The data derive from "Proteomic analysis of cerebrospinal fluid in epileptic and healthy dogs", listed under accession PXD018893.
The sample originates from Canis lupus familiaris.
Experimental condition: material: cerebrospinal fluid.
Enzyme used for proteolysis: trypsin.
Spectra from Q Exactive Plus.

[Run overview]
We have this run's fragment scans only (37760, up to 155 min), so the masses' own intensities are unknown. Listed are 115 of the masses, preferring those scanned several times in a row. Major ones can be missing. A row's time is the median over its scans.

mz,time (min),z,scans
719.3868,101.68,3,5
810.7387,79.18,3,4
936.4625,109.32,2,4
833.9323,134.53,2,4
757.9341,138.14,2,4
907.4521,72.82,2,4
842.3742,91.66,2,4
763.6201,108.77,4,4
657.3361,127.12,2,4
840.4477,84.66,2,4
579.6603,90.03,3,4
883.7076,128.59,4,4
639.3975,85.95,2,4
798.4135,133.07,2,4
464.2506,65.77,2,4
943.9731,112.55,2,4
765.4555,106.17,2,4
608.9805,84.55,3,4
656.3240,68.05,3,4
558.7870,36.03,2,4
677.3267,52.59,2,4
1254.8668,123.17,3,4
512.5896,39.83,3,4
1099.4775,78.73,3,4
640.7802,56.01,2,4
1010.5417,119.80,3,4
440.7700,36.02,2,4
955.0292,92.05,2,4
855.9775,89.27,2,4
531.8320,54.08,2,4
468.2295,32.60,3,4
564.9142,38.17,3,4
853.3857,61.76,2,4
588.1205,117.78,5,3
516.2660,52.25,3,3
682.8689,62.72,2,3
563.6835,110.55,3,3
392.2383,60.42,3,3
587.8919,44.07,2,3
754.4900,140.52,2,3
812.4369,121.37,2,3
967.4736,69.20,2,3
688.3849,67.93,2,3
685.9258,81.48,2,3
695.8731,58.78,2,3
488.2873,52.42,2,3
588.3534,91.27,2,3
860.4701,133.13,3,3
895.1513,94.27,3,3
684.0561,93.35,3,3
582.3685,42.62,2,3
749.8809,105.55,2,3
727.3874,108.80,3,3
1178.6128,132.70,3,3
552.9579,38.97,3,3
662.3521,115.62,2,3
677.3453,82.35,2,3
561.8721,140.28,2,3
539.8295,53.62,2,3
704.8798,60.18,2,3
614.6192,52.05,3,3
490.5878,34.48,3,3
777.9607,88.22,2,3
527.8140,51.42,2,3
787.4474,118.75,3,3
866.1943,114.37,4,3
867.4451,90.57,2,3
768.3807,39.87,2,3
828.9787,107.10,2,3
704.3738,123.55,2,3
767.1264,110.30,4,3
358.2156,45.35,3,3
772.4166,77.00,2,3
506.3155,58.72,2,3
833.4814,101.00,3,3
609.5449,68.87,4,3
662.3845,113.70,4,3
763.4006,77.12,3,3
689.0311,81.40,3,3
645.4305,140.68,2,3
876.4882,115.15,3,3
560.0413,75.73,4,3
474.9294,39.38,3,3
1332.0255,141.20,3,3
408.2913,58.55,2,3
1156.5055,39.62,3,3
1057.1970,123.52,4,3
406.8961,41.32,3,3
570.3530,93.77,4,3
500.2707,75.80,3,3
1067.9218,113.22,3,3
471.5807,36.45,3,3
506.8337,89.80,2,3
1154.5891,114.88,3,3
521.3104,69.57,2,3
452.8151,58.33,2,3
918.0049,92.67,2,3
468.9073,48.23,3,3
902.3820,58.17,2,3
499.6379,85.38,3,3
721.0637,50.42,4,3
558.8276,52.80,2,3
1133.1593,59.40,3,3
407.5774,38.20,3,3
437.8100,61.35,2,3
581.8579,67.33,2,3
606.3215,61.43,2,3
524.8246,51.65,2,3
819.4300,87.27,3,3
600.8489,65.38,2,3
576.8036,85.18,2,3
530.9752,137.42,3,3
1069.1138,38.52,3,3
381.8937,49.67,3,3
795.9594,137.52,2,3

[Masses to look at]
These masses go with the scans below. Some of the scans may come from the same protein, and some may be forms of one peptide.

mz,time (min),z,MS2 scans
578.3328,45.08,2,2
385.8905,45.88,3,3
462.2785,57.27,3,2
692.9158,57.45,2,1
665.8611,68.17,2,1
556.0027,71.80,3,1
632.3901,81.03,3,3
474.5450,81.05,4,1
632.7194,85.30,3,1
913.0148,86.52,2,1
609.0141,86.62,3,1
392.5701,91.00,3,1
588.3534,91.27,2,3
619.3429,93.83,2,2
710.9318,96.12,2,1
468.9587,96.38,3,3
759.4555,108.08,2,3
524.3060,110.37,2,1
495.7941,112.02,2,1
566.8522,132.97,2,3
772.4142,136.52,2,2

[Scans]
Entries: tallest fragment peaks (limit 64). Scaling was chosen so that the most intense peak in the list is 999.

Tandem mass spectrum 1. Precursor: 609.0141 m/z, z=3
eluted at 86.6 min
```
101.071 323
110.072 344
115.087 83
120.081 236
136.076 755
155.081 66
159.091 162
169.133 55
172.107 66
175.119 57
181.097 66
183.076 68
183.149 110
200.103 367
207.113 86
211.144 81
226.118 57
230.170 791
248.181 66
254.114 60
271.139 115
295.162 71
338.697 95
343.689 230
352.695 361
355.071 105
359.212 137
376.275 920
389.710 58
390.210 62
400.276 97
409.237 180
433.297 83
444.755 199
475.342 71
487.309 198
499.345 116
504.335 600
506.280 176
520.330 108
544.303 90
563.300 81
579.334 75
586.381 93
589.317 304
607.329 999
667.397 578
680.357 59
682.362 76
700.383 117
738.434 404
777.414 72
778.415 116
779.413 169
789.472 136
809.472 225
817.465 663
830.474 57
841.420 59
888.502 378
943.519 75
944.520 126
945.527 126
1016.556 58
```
Peak identities:
  607.329 b3
  376.275 y1
  230.170 tag ion
  136.076 immonium Y
  817.465 b5
  504.335 y2
  667.397 y3
  738.434 y4
  888.502 b6
  200.103 internal-AQ
  101.071 immonium Q
  589.317 b3-H2O
  120.081 immonium F
  809.472 y5
  487.309 y2-NH3
  506.280 b2
  359.212 b1
  789.472 a5
  271.139 internal-AQA
  183.149 internal-PL-CO
  211.144 internal-PL
  579.334 a3
  172.107 internal-AQ-CO
  1016.556 b7
Peptide matches:
#1 (tmt)-EFTPLAQAAYQK(tmt) - 0.99

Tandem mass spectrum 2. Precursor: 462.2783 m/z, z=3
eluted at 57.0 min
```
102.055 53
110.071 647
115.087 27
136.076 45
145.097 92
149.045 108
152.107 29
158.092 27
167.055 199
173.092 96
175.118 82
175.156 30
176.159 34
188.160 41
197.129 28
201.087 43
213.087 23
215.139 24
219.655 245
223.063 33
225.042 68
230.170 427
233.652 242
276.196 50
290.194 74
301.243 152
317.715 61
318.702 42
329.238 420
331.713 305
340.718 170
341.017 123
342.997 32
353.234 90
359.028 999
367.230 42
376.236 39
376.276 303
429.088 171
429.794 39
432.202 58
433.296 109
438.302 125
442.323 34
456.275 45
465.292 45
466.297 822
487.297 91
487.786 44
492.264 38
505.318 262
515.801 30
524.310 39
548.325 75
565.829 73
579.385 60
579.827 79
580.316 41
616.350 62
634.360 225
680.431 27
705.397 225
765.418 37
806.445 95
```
Peak identities:
  466.297 b2
  110.071 immonium H
  230.170 tag ion
  329.238 b1
  331.713 b4-H2O 2+
  376.276 y1
  505.318 y2
  233.652 b2 2+
  705.397 y4
  634.360 y3
  340.718 b4 2+
  301.243 a1
  438.302 a2
  173.092 internal-TA
  806.445 y5
  145.097 internal-TA-CO
  290.194 b3 2+
  616.350 y3-H2O
  579.385 b3
  102.055 immonium E
  456.275 precursor-H2O 3+
  201.087 internal-AE
  367.230 b5-H2O 2+
  376.236 b5 2+
  197.129 internal-LT-H2O
  680.431 b4
  215.139 internal-LT
Peptide matches:
#1 (tmt)-VHLTAEEK(tmt) - 0.99

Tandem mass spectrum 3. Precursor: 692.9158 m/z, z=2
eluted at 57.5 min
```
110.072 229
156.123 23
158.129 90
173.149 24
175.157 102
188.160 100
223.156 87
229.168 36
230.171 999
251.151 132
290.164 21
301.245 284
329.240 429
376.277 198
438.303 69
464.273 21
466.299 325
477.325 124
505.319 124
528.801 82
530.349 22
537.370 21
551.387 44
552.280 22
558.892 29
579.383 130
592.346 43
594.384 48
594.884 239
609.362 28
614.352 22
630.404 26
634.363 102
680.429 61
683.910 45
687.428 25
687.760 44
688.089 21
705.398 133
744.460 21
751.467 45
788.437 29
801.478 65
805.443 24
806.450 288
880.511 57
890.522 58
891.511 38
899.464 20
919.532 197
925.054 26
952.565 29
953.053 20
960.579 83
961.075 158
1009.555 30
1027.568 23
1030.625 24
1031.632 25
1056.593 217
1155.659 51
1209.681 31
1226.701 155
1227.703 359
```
Same neutral mass as scan 2, at another charge and at about the same time. Shared peaks include scan 2's b2, b3, b4, y1, y2, y3, y4 and y5.
Peak identities:
  230.171 tag ion
  329.240 b1
  466.299 b2
  806.450 y5
  301.245 a1
  110.072 immonium H
  1056.593 y7
  376.277 y1
  919.532 y6
  705.398 y4
  251.151 internal-HL
  579.383 b3
  505.319 y2
  634.363 y3
  223.156 internal-HL-CO
  528.801 y7 2+
  438.303 a2
  680.429 b4
  880.511 b6
  683.910 precursor-H2O 2+
  751.467 b5
  551.387 a3
  1009.555 b7
  788.437 y5-H2O
Peptide matches:
#1 (tmt)-VHLTAEEK(tmt) - 0.99

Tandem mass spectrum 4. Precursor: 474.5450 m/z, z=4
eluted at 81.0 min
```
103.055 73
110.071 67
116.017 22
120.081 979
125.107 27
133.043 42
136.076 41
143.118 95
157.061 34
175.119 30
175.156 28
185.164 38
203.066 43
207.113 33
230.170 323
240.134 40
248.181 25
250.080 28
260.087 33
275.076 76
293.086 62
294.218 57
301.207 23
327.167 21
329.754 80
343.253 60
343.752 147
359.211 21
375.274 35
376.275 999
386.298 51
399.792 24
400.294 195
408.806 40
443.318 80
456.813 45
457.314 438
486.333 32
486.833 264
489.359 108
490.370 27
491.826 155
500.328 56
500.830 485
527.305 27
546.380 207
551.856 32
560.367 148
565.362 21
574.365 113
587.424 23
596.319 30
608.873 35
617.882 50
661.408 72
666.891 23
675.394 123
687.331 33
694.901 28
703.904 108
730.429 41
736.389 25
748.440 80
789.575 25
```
Peak identities:
  376.275 y1
  120.081 immonium F
  500.830 b5 2+
  457.314 b4 2+
  230.170 tag ion
  546.380 y3
  400.294 b3 2+
  491.826 b5-H2O 2+
  343.752 b2 2+
  675.394 b8 2+
  574.365 b6 2+
  703.904 b9 2+
  489.359 y2
  748.440 y5
  661.408 y4
  294.218 b1 2+
  617.882 b7 2+
  203.066 internal-SD
  730.429 y5-H2O
  608.873 b7-H2O 2+
  260.087 internal-SDG
  694.901 b9-H2O 2+
  587.424 b1
  565.362 b6-H2O 2+
Peptide matches:
#1 (tmt)-K(tmt)VLNSFSDGLK(tmt) - 0.99

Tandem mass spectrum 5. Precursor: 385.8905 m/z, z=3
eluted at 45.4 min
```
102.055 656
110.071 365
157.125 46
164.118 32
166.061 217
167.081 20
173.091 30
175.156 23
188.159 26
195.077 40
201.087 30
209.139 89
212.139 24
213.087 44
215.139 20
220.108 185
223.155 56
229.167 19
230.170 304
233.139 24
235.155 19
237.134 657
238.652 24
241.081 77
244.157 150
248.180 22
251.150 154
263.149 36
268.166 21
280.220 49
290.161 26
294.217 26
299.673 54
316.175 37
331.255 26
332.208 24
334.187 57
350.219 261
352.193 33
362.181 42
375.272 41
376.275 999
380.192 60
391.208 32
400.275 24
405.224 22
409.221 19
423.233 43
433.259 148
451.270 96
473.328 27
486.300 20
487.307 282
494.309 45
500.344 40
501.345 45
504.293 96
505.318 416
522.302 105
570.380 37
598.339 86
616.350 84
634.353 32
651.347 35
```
Against scan 2, the neutral mass is about 229.16 Da lighter. Recurring here: scan 2's y1 and y2. Moved by the same mass: that scan's b2 to 237.134, b3 to 350.219, b4 to 451.270.
Peak identities:
  376.275 y1
  237.134 b2
  102.055 immonium E
  505.318 y2
  110.071 immonium H
  230.170 tag ion
  487.307 y2-H2O
  350.219 b3
  251.150 internal-HL
  244.157 y2-H2O 2+
  433.259 b4-H2O
  522.302 b5
  504.293 b5-H2O
  451.270 b4
  209.139 a2
  616.350 y3-H2O
  223.155 internal-HL-CO
  494.309 a5
  423.233 internal-HLTA
  651.347 b6
  201.087 internal-AE
  173.091 internal-TA
  332.208 b3-H2O
  215.139 internal-LT
Peptide matches:
#1 VHLTAEEK(tmt) - 0.99

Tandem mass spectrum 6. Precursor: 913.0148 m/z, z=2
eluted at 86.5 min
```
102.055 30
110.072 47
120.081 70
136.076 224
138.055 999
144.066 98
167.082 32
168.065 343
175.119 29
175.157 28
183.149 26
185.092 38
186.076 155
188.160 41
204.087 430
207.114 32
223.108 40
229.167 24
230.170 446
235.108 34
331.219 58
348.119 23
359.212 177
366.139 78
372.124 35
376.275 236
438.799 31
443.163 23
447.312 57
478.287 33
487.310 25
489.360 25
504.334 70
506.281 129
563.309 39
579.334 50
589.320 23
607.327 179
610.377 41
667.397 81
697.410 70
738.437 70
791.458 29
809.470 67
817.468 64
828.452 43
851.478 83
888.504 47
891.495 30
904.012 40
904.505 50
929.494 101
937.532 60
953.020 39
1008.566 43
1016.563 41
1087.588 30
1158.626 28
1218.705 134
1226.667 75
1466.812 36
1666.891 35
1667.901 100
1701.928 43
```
The same neutral mass as scan 1, in a different charge state and at about the same time. Recurring here: that scan's b5, b6, b7, y1, y2, y3, y4 and y5.
Peak identities:
  230.170 tag ion
  376.275 y1
  136.076 immonium Y
  607.327 b3
  359.212 b1
  1218.705 y9
  506.281 b2
  667.397 y3
  504.334 y2
  120.081 immonium F
  738.437 y4
  809.470 y5
  817.468 b5
  937.532 y6
  331.219 a1
  579.334 a3
  904.505 precursor-NH3 2+
  888.504 b6
  1008.566 y7
  1016.563 b7
  904.012 precursor-H2O 2+
  1466.812 y11
  478.287 a2
  1087.588 b8
  102.055 immonium E
  1158.626 b9
  487.310 y2-NH3
  589.320 b3-H2O
Peptide matches:
#1 (tmt)-EFTPLAQAAYQK(tmt) - 0.99

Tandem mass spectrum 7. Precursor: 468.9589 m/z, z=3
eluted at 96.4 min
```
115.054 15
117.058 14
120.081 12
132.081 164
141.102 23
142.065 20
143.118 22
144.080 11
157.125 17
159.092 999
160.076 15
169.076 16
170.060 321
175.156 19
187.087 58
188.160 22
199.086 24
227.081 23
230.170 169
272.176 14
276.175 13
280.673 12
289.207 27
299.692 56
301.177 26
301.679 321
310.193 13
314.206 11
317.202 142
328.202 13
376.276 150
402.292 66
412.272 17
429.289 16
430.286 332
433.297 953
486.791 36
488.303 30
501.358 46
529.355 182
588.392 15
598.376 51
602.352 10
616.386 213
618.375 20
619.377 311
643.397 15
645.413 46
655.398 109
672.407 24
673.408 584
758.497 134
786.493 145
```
Peak identities:
  159.092 immonium W
  433.297 y2
  673.408 b5
  430.286 b2
  301.679 y3-NH3 2+
  619.377 y3
  616.386 b4
  529.355 b3
  230.170 tag ion
  376.276 y1
  786.493 b6
  317.202 b1
  758.497 a6
  655.398 b5-H2O
  402.292 a2
  598.376 b4-H2O
  645.413 a5
  501.358 a3
  289.207 a1
  412.272 b2-H2O
  588.392 a4
  310.193 y3 2+
  602.352 y3-NH3
Peptide matches:
#1 (tmt)-SLVSGLWGK(tmt) - 0.99

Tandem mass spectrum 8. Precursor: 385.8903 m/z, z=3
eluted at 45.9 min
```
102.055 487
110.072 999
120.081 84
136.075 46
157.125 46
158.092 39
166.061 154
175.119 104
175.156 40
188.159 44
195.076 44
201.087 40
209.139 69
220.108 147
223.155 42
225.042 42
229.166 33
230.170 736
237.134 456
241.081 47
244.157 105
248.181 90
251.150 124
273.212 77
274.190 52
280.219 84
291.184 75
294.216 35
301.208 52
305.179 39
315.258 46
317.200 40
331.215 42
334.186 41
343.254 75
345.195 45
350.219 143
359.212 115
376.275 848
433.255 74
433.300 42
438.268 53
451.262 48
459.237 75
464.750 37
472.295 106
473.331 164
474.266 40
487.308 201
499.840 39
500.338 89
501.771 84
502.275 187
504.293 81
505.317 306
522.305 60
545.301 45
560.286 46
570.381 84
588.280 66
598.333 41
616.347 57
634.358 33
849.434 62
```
The same precursor as scan 5. Recurring here: that scan's b2, b3, b4, b5, y1 and y2.
Peak identities:
  110.072 immonium H
  376.275 y1
  230.170 tag ion
  102.055 immonium E
  237.134 b2
  505.317 y2
  487.308 y2-H2O
  350.219 b3
  251.150 internal-HL
  244.157 y2-H2O 2+
  504.293 b5-H2O
  433.255 b4-H2O
  209.139 a2
  522.305 b5
  616.347 y3-H2O
  451.262 b4
  223.155 internal-HL-CO
  201.087 internal-AE
  634.358 y3
Peptide matches:
#1 VHLTAEEK(tmt) - 0.99

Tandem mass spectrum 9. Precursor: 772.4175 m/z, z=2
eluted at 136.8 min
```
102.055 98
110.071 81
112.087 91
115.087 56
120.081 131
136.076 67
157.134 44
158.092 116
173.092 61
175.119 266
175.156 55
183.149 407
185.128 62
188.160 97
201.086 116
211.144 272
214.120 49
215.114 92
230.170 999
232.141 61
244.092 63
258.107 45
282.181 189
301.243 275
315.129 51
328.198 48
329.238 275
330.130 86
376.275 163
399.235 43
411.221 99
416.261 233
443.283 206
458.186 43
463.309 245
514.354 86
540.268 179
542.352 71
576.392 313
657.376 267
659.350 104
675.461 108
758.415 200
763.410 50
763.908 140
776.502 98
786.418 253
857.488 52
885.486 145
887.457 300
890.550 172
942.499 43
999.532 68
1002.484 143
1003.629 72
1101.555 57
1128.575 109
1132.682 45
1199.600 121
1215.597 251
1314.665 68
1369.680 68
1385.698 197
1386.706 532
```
Peak identities:
  230.170 tag ion
  887.457 y9
  329.238 b1
  301.243 a1
  657.376 b4
  175.119 y1
  786.418 b5
  1215.597 y12
  416.261 y4
  443.283 b2
  758.415 y8
  885.486 b6
  1002.484 y10
  763.908 precursor-NH3 2+
  1199.600 b10
  201.086 internal-EA
  158.092 y1-NH3
  1128.575 b9
  659.350 y7
  102.055 immonium E
  215.114 y2-NH3
  112.087 immonium R-NH3
  514.354 a3
  542.352 b3
  999.532 b8
  244.092 internal-GGE
  185.128 internal-AL
  173.092 internal-EA-CO
  232.141 y2
  1101.555 y11
  857.488 a6
  315.129 internal-GGEA
  763.410 precursor-H2O 2+
  214.120 internal-NV
  328.198 y3-NH3
  258.107 internal-GEA
  157.134 internal-AL-CO
  942.499 b7
  458.186 internal-NVDE
  399.235 y4-NH3
Peptide matches:
#1 (tmt)-VNVDEVGGEALGR - 0.99

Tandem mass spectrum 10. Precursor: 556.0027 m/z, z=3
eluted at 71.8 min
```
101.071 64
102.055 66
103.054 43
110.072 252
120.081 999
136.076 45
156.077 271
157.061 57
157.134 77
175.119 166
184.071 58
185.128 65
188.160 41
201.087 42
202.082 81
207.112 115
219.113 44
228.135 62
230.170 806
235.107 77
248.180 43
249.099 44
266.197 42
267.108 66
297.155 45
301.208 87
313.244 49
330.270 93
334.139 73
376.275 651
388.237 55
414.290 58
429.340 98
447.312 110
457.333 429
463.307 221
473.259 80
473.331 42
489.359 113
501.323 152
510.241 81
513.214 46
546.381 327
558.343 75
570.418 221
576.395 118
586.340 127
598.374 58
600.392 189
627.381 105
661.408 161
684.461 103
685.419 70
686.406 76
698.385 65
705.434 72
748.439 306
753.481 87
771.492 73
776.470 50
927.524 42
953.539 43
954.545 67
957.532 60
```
Compared with scan 4, the neutral mass is about 229.16 Da lighter. Recurring here: that scan's y1, y2, y3, y4 and y5.
Peak identities:
  120.081 immonium F
  230.170 tag ion
  376.275 y1
  457.333 b2
  546.381 y3
  748.439 y5
  570.418 b3
  661.408 y4
  207.112 internal-SF-CO
  489.359 y2
  684.461 b4
  429.340 a2
  330.270 a1
  753.481 b5-H2O
  202.082 internal-NS
  235.107 internal-SF
  771.492 b5
  228.135 internal-LN
  184.071 internal-NS-H2O
Peptide matches:
#1 K(tmt)VLNSFSDGLK(tmt) - 0.98

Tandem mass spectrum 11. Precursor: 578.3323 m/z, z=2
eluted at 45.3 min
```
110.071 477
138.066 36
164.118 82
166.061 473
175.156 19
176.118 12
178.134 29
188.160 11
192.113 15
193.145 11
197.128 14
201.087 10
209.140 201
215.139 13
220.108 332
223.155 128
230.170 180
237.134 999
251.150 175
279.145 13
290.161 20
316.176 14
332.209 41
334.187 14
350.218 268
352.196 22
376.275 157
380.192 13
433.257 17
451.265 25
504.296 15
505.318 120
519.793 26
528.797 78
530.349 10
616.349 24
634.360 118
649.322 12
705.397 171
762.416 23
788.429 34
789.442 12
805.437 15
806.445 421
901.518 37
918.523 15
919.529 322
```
Same neutral mass as scan 5, in a different charge state and at about the same time. The peaks in common include scan 5's b2, b3, b4, y1 and y2.
Peak identities:
  237.134 b2
  110.071 immonium H
  806.445 y5
  919.529 y6
  350.218 b3
  209.140 a2
  230.170 tag ion
  251.150 internal-HL
  705.397 y4
  376.275 y1
  223.155 internal-HL-CO
  505.318 y2
  634.360 y3
  528.797 y7 2+
  332.209 b3-H2O
  901.518 y6-H2O
  788.429 y5-H2O
  519.793 y7-H2O 2+
  451.265 b4
  616.349 y3-H2O
  352.196 internal-HLT
  433.257 b4-H2O
  504.296 b5-H2O
  334.187 internal-HLT-H2O
  197.128 internal-LT-H2O
  215.139 internal-LT
  201.087 internal-AE
Peptide matches:
#1 VHLTAEEK(tmt) - 0.99

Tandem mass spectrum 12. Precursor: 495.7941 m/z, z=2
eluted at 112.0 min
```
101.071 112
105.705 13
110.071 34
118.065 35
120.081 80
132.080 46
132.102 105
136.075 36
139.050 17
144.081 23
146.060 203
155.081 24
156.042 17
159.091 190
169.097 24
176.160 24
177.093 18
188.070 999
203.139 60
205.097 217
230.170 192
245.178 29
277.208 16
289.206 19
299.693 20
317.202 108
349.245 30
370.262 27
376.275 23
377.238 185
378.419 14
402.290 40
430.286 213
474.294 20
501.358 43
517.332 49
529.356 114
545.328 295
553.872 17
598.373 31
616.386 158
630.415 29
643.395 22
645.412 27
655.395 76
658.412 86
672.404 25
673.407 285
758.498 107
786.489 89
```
Compared with scan 7, the neutral mass is about 414.28 Da lighter. Recurring here: scan 7's b1, b2, b3, b4, b5 and b6. Moved by the same mass: scan 7's y3 to 205.097 (y1 here).
Peak identities:
  673.407 b5
  205.097 y1
  430.286 b2
  230.170 tag ion
  159.091 immonium W
  616.386 b4
  529.356 b3
  317.202 b1
  758.498 a6
  786.489 b6
  655.395 b5-H2O
  501.358 a3
  402.290 a2
  598.373 b4-H2O
  645.412 a5
  289.206 a1
Peptide matches:
#1 (tmt)-SLVSGLW - 0.99

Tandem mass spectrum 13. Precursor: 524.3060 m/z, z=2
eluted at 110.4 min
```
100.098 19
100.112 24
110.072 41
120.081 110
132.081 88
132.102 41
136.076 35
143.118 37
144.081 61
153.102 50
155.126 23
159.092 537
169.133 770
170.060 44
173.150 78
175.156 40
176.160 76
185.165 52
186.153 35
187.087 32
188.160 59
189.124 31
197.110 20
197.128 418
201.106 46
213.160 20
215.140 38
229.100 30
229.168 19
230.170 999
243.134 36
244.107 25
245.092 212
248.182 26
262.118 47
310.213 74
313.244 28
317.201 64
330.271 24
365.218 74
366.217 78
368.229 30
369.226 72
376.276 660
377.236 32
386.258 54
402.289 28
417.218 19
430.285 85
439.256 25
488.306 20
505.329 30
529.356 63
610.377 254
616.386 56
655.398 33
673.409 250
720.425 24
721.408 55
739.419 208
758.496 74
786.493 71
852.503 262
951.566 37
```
Relative to scan 12, the neutral mass is about 57.02 Da heavier. The peaks in common include scan 12's b1, b2, b3, b4, b5 and b6. Moved by the same mass: scan 12's y1 to 262.118 (y2 here).
Peak identities:
  230.170 tag ion
  159.092 immonium W
  673.409 b5
  430.285 b2
  758.496 a6
  786.493 b6
  317.201 b1
  529.356 b3
  616.386 b4
  262.118 y2
  655.398 b5-H2O
  402.289 a2
  244.107 y2-H2O
Peptide matches:
#1 (tmt)-SLVSGLWG - 0.75
#2 other - 0.25

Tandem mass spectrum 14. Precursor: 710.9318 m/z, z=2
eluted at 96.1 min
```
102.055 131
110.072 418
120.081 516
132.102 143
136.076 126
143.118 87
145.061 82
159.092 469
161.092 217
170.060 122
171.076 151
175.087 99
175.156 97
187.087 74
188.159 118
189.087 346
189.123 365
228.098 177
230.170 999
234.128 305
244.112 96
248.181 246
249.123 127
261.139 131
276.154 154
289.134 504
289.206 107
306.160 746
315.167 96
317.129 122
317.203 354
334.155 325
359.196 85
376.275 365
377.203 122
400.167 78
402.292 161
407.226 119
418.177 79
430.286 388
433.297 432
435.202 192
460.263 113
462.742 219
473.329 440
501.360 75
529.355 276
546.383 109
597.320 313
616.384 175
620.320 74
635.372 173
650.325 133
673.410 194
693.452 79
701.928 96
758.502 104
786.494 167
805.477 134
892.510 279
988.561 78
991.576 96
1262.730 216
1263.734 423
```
Against scan 7, this peptide measures about 15.99 Da heavier. Shared peaks include that scan's b1, b2, b3, b4, b5, b6, y1 and y2. Moved by the same mass: scan 7's y3 to 635.372.
Peak identities:
  230.170 tag ion
  159.092 immonium W
  433.297 y2
  430.286 b2
  376.275 y1
  317.203 b1
  892.510 y6
  529.355 b3
  673.410 b5
  616.384 b4
  635.372 y3
  786.494 b6
  402.292 a2
  805.477 y5
  289.206 a1
  758.502 a6
  991.576 y7
  701.928 precursor-H2O 2+
  988.561 b7
  501.360 a3
Peptide matches:
#1 (tmt)-SLVSGLW(ox)GK(tmt) - 0.90

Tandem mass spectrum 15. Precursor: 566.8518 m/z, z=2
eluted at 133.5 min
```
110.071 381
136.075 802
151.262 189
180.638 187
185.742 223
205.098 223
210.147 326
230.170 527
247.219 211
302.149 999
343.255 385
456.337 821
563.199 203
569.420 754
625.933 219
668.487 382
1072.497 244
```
Peak identities:
  302.149 y2
  456.337 b2
  136.075 immonium Y
  569.420 b3
  230.170 tag ion
  343.255 b1
  668.487 b4
  205.098 y1
Peptide matches:
#1 (tmt)-LLIVYPW - 0.99

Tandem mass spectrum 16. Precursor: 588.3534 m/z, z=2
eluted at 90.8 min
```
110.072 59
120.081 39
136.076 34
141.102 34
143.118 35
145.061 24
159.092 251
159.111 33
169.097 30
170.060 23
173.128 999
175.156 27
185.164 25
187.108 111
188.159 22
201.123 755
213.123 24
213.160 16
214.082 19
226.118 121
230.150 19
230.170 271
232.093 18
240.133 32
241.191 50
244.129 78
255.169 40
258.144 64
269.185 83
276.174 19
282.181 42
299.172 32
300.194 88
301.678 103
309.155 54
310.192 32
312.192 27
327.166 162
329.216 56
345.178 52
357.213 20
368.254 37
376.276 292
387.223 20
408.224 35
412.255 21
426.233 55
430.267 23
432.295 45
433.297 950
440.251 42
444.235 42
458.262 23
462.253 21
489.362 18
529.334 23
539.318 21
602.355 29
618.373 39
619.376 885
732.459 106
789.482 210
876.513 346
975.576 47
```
Relative to scan 7, this peptide measures about 229.16 Da lighter. Recurring here: scan 7's y1, y2 and y3. Shifted by that mass: scan 7's b2 to 201.123, b3 to 300.194, b4 to 387.223.
Peak identities:
  173.128 a2
  433.297 y2
  619.376 y3
  201.123 b2
  876.513 y6
  376.276 y1
  230.170 tag ion
  159.092 immonium W
  789.482 y5
  226.118 internal-VSG-H2O
  187.108 internal-VS
  732.459 y4
  300.194 b3
  244.129 internal-VSG
  258.144 internal-SGL
  426.233 b5-H2O
  975.576 y7
  282.181 b3-H2O
  159.111 internal-VS-CO
  240.133 internal-SGL-H2O
  169.097 internal-VS-H2O
  602.355 y3-NH3
  185.164 internal-LV-CO
  145.061 internal-SG
  539.318 b6-H2O
  357.213 internal-LVSG
  387.223 b4
  213.160 internal-LV
Peptide matches:
#1 SLVSGLWGK(tmt) - 0.99

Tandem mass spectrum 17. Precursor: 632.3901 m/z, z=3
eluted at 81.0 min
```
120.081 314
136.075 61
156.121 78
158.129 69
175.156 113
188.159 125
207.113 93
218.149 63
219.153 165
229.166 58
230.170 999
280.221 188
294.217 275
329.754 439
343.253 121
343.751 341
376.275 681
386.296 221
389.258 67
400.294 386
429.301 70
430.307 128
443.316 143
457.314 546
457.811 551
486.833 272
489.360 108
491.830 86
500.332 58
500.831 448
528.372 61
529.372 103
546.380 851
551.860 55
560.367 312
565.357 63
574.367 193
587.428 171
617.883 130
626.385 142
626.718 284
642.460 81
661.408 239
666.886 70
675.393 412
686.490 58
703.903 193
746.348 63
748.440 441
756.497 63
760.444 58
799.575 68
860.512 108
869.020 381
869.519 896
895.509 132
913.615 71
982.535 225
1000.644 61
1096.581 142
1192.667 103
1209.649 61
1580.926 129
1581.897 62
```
The same neutral mass as scan 4, in a different charge state and at about the same time. Recurring here: that scan's b7 2+, b8 2+, b9 2+, y1, y2, y3, y4 and y5.
Peak identities:
  230.170 tag ion
  546.380 y3
  376.275 y1
  457.314 b4 2+
  500.831 b5 2+
  748.440 y5
  675.393 b8 2+
  400.294 b3 2+
  343.751 b2 2+
  120.081 immonium F
  626.718 precursor-NH3 3+
  294.217 b1 2+
  661.408 y4
  982.535 y7
  703.903 b9 2+
  574.367 b6 2+
  587.428 b1
  1096.581 y8
  626.385 precursor-H2O 3+
  895.509 y6
  617.883 b7 2+
  489.360 y2
  491.830 b5-H2O 2+
  913.615 b4
  666.886 b8-NH3 2+
  799.575 b3
  565.357 b6-H2O 2+
  1000.644 b5
  528.372 y3-H2O
  760.444 b10 2+
  686.490 b2
Peptide matches:
#1 (tmt)-K(tmt)VLNSFSDGLK(tmt) - 0.99

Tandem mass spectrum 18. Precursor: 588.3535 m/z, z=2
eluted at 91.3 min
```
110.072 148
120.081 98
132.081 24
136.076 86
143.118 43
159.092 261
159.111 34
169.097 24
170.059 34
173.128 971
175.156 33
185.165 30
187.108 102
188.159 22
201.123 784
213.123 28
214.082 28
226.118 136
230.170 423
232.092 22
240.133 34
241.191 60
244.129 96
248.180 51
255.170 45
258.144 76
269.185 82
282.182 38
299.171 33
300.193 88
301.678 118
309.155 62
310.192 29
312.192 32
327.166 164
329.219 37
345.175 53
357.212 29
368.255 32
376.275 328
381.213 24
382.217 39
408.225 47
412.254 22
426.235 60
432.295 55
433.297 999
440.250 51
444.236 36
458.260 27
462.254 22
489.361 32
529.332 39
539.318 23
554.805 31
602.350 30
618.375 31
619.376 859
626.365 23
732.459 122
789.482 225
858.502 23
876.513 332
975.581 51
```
The same precursor as scan 16. Recurring here: that scan's b3, y1, y2, y3, y4, y5, y6 and y7.
Peak identities:
  433.297 y2
  173.128 a2
  619.376 y3
  201.123 b2
  230.170 tag ion
  876.513 y6
  376.275 y1
  159.092 immonium W
  789.482 y5
  226.118 internal-VSG-H2O
  732.459 y4
  187.108 internal-VS
  244.129 internal-VSG
  300.193 b3
  258.144 internal-SGL
  426.235 b5-H2O
  975.581 y7
  282.182 b3-H2O
  159.111 internal-VS-CO
  240.133 internal-SGL-H2O
  602.350 y3-NH3
  357.212 internal-LVSG
  169.097 internal-VS-H2O
  539.318 b6-H2O
  858.502 y6-H2O
Peptide matches:
#1 SLVSGLWGK(tmt) - 0.99

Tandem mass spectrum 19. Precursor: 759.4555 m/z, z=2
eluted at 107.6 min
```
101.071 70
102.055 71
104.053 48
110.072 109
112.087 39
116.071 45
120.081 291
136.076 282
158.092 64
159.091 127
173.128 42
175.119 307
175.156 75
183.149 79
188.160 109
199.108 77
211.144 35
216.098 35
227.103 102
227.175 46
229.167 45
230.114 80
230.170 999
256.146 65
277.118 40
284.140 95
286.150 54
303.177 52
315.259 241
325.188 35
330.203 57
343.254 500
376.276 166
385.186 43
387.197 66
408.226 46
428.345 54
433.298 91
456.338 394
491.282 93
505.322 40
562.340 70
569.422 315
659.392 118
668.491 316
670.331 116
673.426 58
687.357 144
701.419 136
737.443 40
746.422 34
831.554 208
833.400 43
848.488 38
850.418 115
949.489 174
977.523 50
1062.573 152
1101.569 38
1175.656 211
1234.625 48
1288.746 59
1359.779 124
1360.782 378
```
Relative to scan 15, the neutral mass is about 385.21 Da heavier. The peaks in common include scan 15's b1, b2, b3 and b4. Shifted by that mass: scan 15's y2 to 687.357 (y5 here).
Peak identities:
  230.170 tag ion
  343.254 b1
  456.338 b2
  668.491 b4
  569.422 b3
  175.119 y1
  136.076 immonium Y
  315.259 a1
  1175.656 y9
  831.554 b5
  949.489 y7
  1062.573 y8
  687.357 y5
  159.091 immonium W
  670.331 y5-NH3
  850.418 y6
  284.140 internal-PW
  230.114 internal-TQ
  101.071 immonium Q
  387.197 y3-NH3
  256.146 internal-PW-CO
  158.092 y1-NH3
  286.150 y2-NH3
  428.345 a2
  303.177 y2
  227.175 internal-LI
  385.186 internal-PWT
  833.400 y6-NH3
  112.087 immonium R-NH3
Peptide matches:
#1 (tmt)-LLIVYPWTQR - 0.99

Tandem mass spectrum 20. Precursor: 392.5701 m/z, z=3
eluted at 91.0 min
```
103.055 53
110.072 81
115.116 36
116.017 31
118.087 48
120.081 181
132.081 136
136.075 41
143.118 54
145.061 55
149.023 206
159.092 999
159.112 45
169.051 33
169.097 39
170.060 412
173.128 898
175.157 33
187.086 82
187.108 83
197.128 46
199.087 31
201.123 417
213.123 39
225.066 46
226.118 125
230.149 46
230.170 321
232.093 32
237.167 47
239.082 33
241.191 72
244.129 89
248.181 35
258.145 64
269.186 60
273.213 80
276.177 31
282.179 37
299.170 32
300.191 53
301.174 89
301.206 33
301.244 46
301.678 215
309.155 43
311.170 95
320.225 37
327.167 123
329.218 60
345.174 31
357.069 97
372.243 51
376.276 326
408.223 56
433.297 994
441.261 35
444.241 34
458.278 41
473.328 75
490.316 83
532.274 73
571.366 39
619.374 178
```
Same neutral mass as scan 16, in a different charge state and at about the same time. Recurring here: that scan's b2, b3, y1, y2 and y3.
Peak identities:
  159.092 immonium W
  433.297 y2
  173.128 a2
  201.123 b2
  376.276 y1
  230.170 tag ion
  301.678 y3-NH3 2+
  619.374 y3
  226.118 internal-VSG-H2O
  244.129 internal-VSG
  187.108 internal-VS
  258.145 internal-SGL
  145.061 internal-SG
  300.191 b3
  159.112 internal-VS-CO
  169.097 internal-VS-H2O
  282.179 b3-H2O
  444.241 b5
Peptide matches:
#1 SLVSGLWGK(tmt) - 0.99

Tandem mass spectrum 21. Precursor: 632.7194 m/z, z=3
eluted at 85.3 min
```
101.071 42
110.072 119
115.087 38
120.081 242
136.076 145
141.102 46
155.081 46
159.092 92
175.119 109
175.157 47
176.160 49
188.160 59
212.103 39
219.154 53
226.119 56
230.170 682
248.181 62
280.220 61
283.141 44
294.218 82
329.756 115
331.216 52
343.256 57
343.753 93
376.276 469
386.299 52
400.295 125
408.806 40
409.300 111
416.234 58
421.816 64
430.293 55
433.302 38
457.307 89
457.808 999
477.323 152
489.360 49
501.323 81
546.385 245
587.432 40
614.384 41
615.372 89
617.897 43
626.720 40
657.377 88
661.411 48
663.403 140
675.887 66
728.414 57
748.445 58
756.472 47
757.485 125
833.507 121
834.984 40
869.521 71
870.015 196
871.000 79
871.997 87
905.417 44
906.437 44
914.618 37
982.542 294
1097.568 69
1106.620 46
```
Compared with scan 4, this peptide measures about 0.99 Da heavier. Shared peaks include that scan's b1 2+, b2 2+, b3 2+, y1, y2, y3, y4 and y5. Shifted by that mass, divided by the ion's charge: scan 4's b4 2+ to 457.808, b5 2+ to 501.323, b8 2+ to 675.887.
Peak identities:
  457.808 b4 2+
  230.170 tag ion
  376.276 y1
  982.542 y7
  546.385 y3
  120.081 immonium F
  400.295 b3 2+
  343.753 b2 2+
  294.218 b1 2+
  501.323 b5 2+
  1097.568 y8
  675.887 b8 2+
  748.445 y5
  489.360 y2
  661.411 y4
  587.432 b1
  626.720 precursor-H2O 3+
  914.618 b4
Peptide matches:
#1 (tmt)-K(tmt)VLN(deam)SFSDGLK(tmt) - 0.99

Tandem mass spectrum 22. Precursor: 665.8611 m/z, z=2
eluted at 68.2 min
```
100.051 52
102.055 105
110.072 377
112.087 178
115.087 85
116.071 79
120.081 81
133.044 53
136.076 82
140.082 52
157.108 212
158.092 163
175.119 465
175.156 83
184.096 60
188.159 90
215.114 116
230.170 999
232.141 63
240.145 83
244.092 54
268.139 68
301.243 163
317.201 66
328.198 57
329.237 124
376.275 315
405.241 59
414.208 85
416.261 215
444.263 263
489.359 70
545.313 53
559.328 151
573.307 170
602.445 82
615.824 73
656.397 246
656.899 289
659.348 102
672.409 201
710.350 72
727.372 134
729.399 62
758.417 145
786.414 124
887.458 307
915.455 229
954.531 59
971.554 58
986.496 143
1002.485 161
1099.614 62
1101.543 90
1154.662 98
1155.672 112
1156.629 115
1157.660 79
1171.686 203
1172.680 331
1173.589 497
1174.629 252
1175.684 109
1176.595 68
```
Against scan 9, the neutral mass is about 213.11 Da lighter. The peaks in common include scan 9's b1, y1, y2, y4, y7, y8, y9 and y10. Shifted by that mass: scan 9's b4 to 444.263 (b2 here), b5 to 573.307 (b3 here), b7 to 729.399 (b5 here), b8 to 786.414 (b6 here), b9 to 915.455 (b7 here).
Peak identities:
  230.170 tag ion
  175.119 y1
  887.458 y9
  444.263 b2
  915.455 b7
  416.261 y4
  157.108 y1-H2O
  112.087 immonium R-NH3
  573.307 b3
  158.092 y1-NH3
  301.243 a1
  1002.485 y10
  758.417 y8
  986.496 b8
  786.414 b6
  329.237 b1
  215.114 y2-NH3
  102.055 immonium E
  659.348 y7
  232.141 y2
  729.399 b5
  328.198 y3-NH3
  244.092 internal-GGE
Peptide matches:
#1 (tmt)-VDEVGGEALGR - 0.99

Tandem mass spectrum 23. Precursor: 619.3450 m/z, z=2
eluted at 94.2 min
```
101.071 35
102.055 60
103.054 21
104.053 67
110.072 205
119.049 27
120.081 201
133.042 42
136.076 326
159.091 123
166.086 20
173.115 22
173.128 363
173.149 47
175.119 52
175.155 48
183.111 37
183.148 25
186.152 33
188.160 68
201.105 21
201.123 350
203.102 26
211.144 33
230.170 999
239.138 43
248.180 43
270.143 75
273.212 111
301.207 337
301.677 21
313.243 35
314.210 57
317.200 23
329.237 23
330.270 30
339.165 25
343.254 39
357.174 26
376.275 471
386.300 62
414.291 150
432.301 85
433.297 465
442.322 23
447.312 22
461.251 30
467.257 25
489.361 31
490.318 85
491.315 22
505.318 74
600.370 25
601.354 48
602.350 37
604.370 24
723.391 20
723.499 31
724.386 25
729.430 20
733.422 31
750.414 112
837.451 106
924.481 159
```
Peak identities:
  230.170 tag ion
  376.275 y1
  433.297 y2
  173.128 a2
  201.123 b2
  924.481 y6
  159.091 immonium W
  750.414 y4
  837.451 y5
  104.053 immonium M
  314.210 b3
  183.111 b2-H2O
  602.350 y3-NH3
Peptide matches:
#1 SLISSMWGK(tmt) - 0.99

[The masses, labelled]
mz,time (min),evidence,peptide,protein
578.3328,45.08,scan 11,VHLTAEEK(tmt),HBB (or a close relative)
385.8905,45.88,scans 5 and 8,VHLTAEEK(tmt),HBB (or a close relative)
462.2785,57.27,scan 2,(tmt)-VHLTAEEK(tmt),HBB (or a close relative)
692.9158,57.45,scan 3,(tmt)-VHLTAEEK(tmt),HBB (or a close relative)
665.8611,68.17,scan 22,(tmt)-VDEVGGEALGR,HBB (or a close relative)
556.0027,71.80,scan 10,K(tmt)VLNSFSDGLK(tmt),HBB (or a close relative)
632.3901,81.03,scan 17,(tmt)-K(tmt)VLNSFSDGLK(tmt),HBB (or a close relative)
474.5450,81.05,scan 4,(tmt)-K(tmt)VLNSFSDGLK(tmt),HBB (or a close relative)
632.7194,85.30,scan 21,(tmt)-K(tmt)VLN(deam)SFSDGLK(tmt),HBB (or a close relative)
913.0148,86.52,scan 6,(tmt)-EFTPLAQAAYQK(tmt),a variant or close relative of HBB
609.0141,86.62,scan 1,(tmt)-EFTPLAQAAYQK(tmt),a variant or close relative of HBB
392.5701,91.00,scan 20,SLVSGLWGK(tmt),HBB (or a close relative)
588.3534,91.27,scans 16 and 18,SLVSGLWGK(tmt),HBB (or a close relative)
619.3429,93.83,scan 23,SLISSMWGK(tmt),a variant or close relative of HBB
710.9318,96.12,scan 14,(tmt)-SLVSGLW(ox)GK(tmt),HBB (or a close relative)
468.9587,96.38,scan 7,(tmt)-SLVSGLWGK(tmt),HBB (or a close relative)
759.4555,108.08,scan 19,(tmt)-LLIVYPWTQR,HBB (or a close relative)
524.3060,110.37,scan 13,(tmt)-SLVSGLWG (uncertain),"HBB (or a close relative), if the peptide is right"
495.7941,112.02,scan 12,(tmt)-SLVSGLW,HBB (or a close relative)
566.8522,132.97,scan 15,(tmt)-LLIVYPW,HBB (or a close relative)
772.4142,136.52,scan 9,(tmt)-VNVDEVGGEALGR,HBB (or a close relative)

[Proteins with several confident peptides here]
- Scans 1, 2, 3, 4, 5, 6, 7, 8, 9, 10, 11, 12, 14, 15, 16, 17, 18, 19, 20, 21, 22 and 23: 10 peptides of Hemoglobin subunit beta (HBB, P60524) or of its close relatives. Scan 13 may belong here too.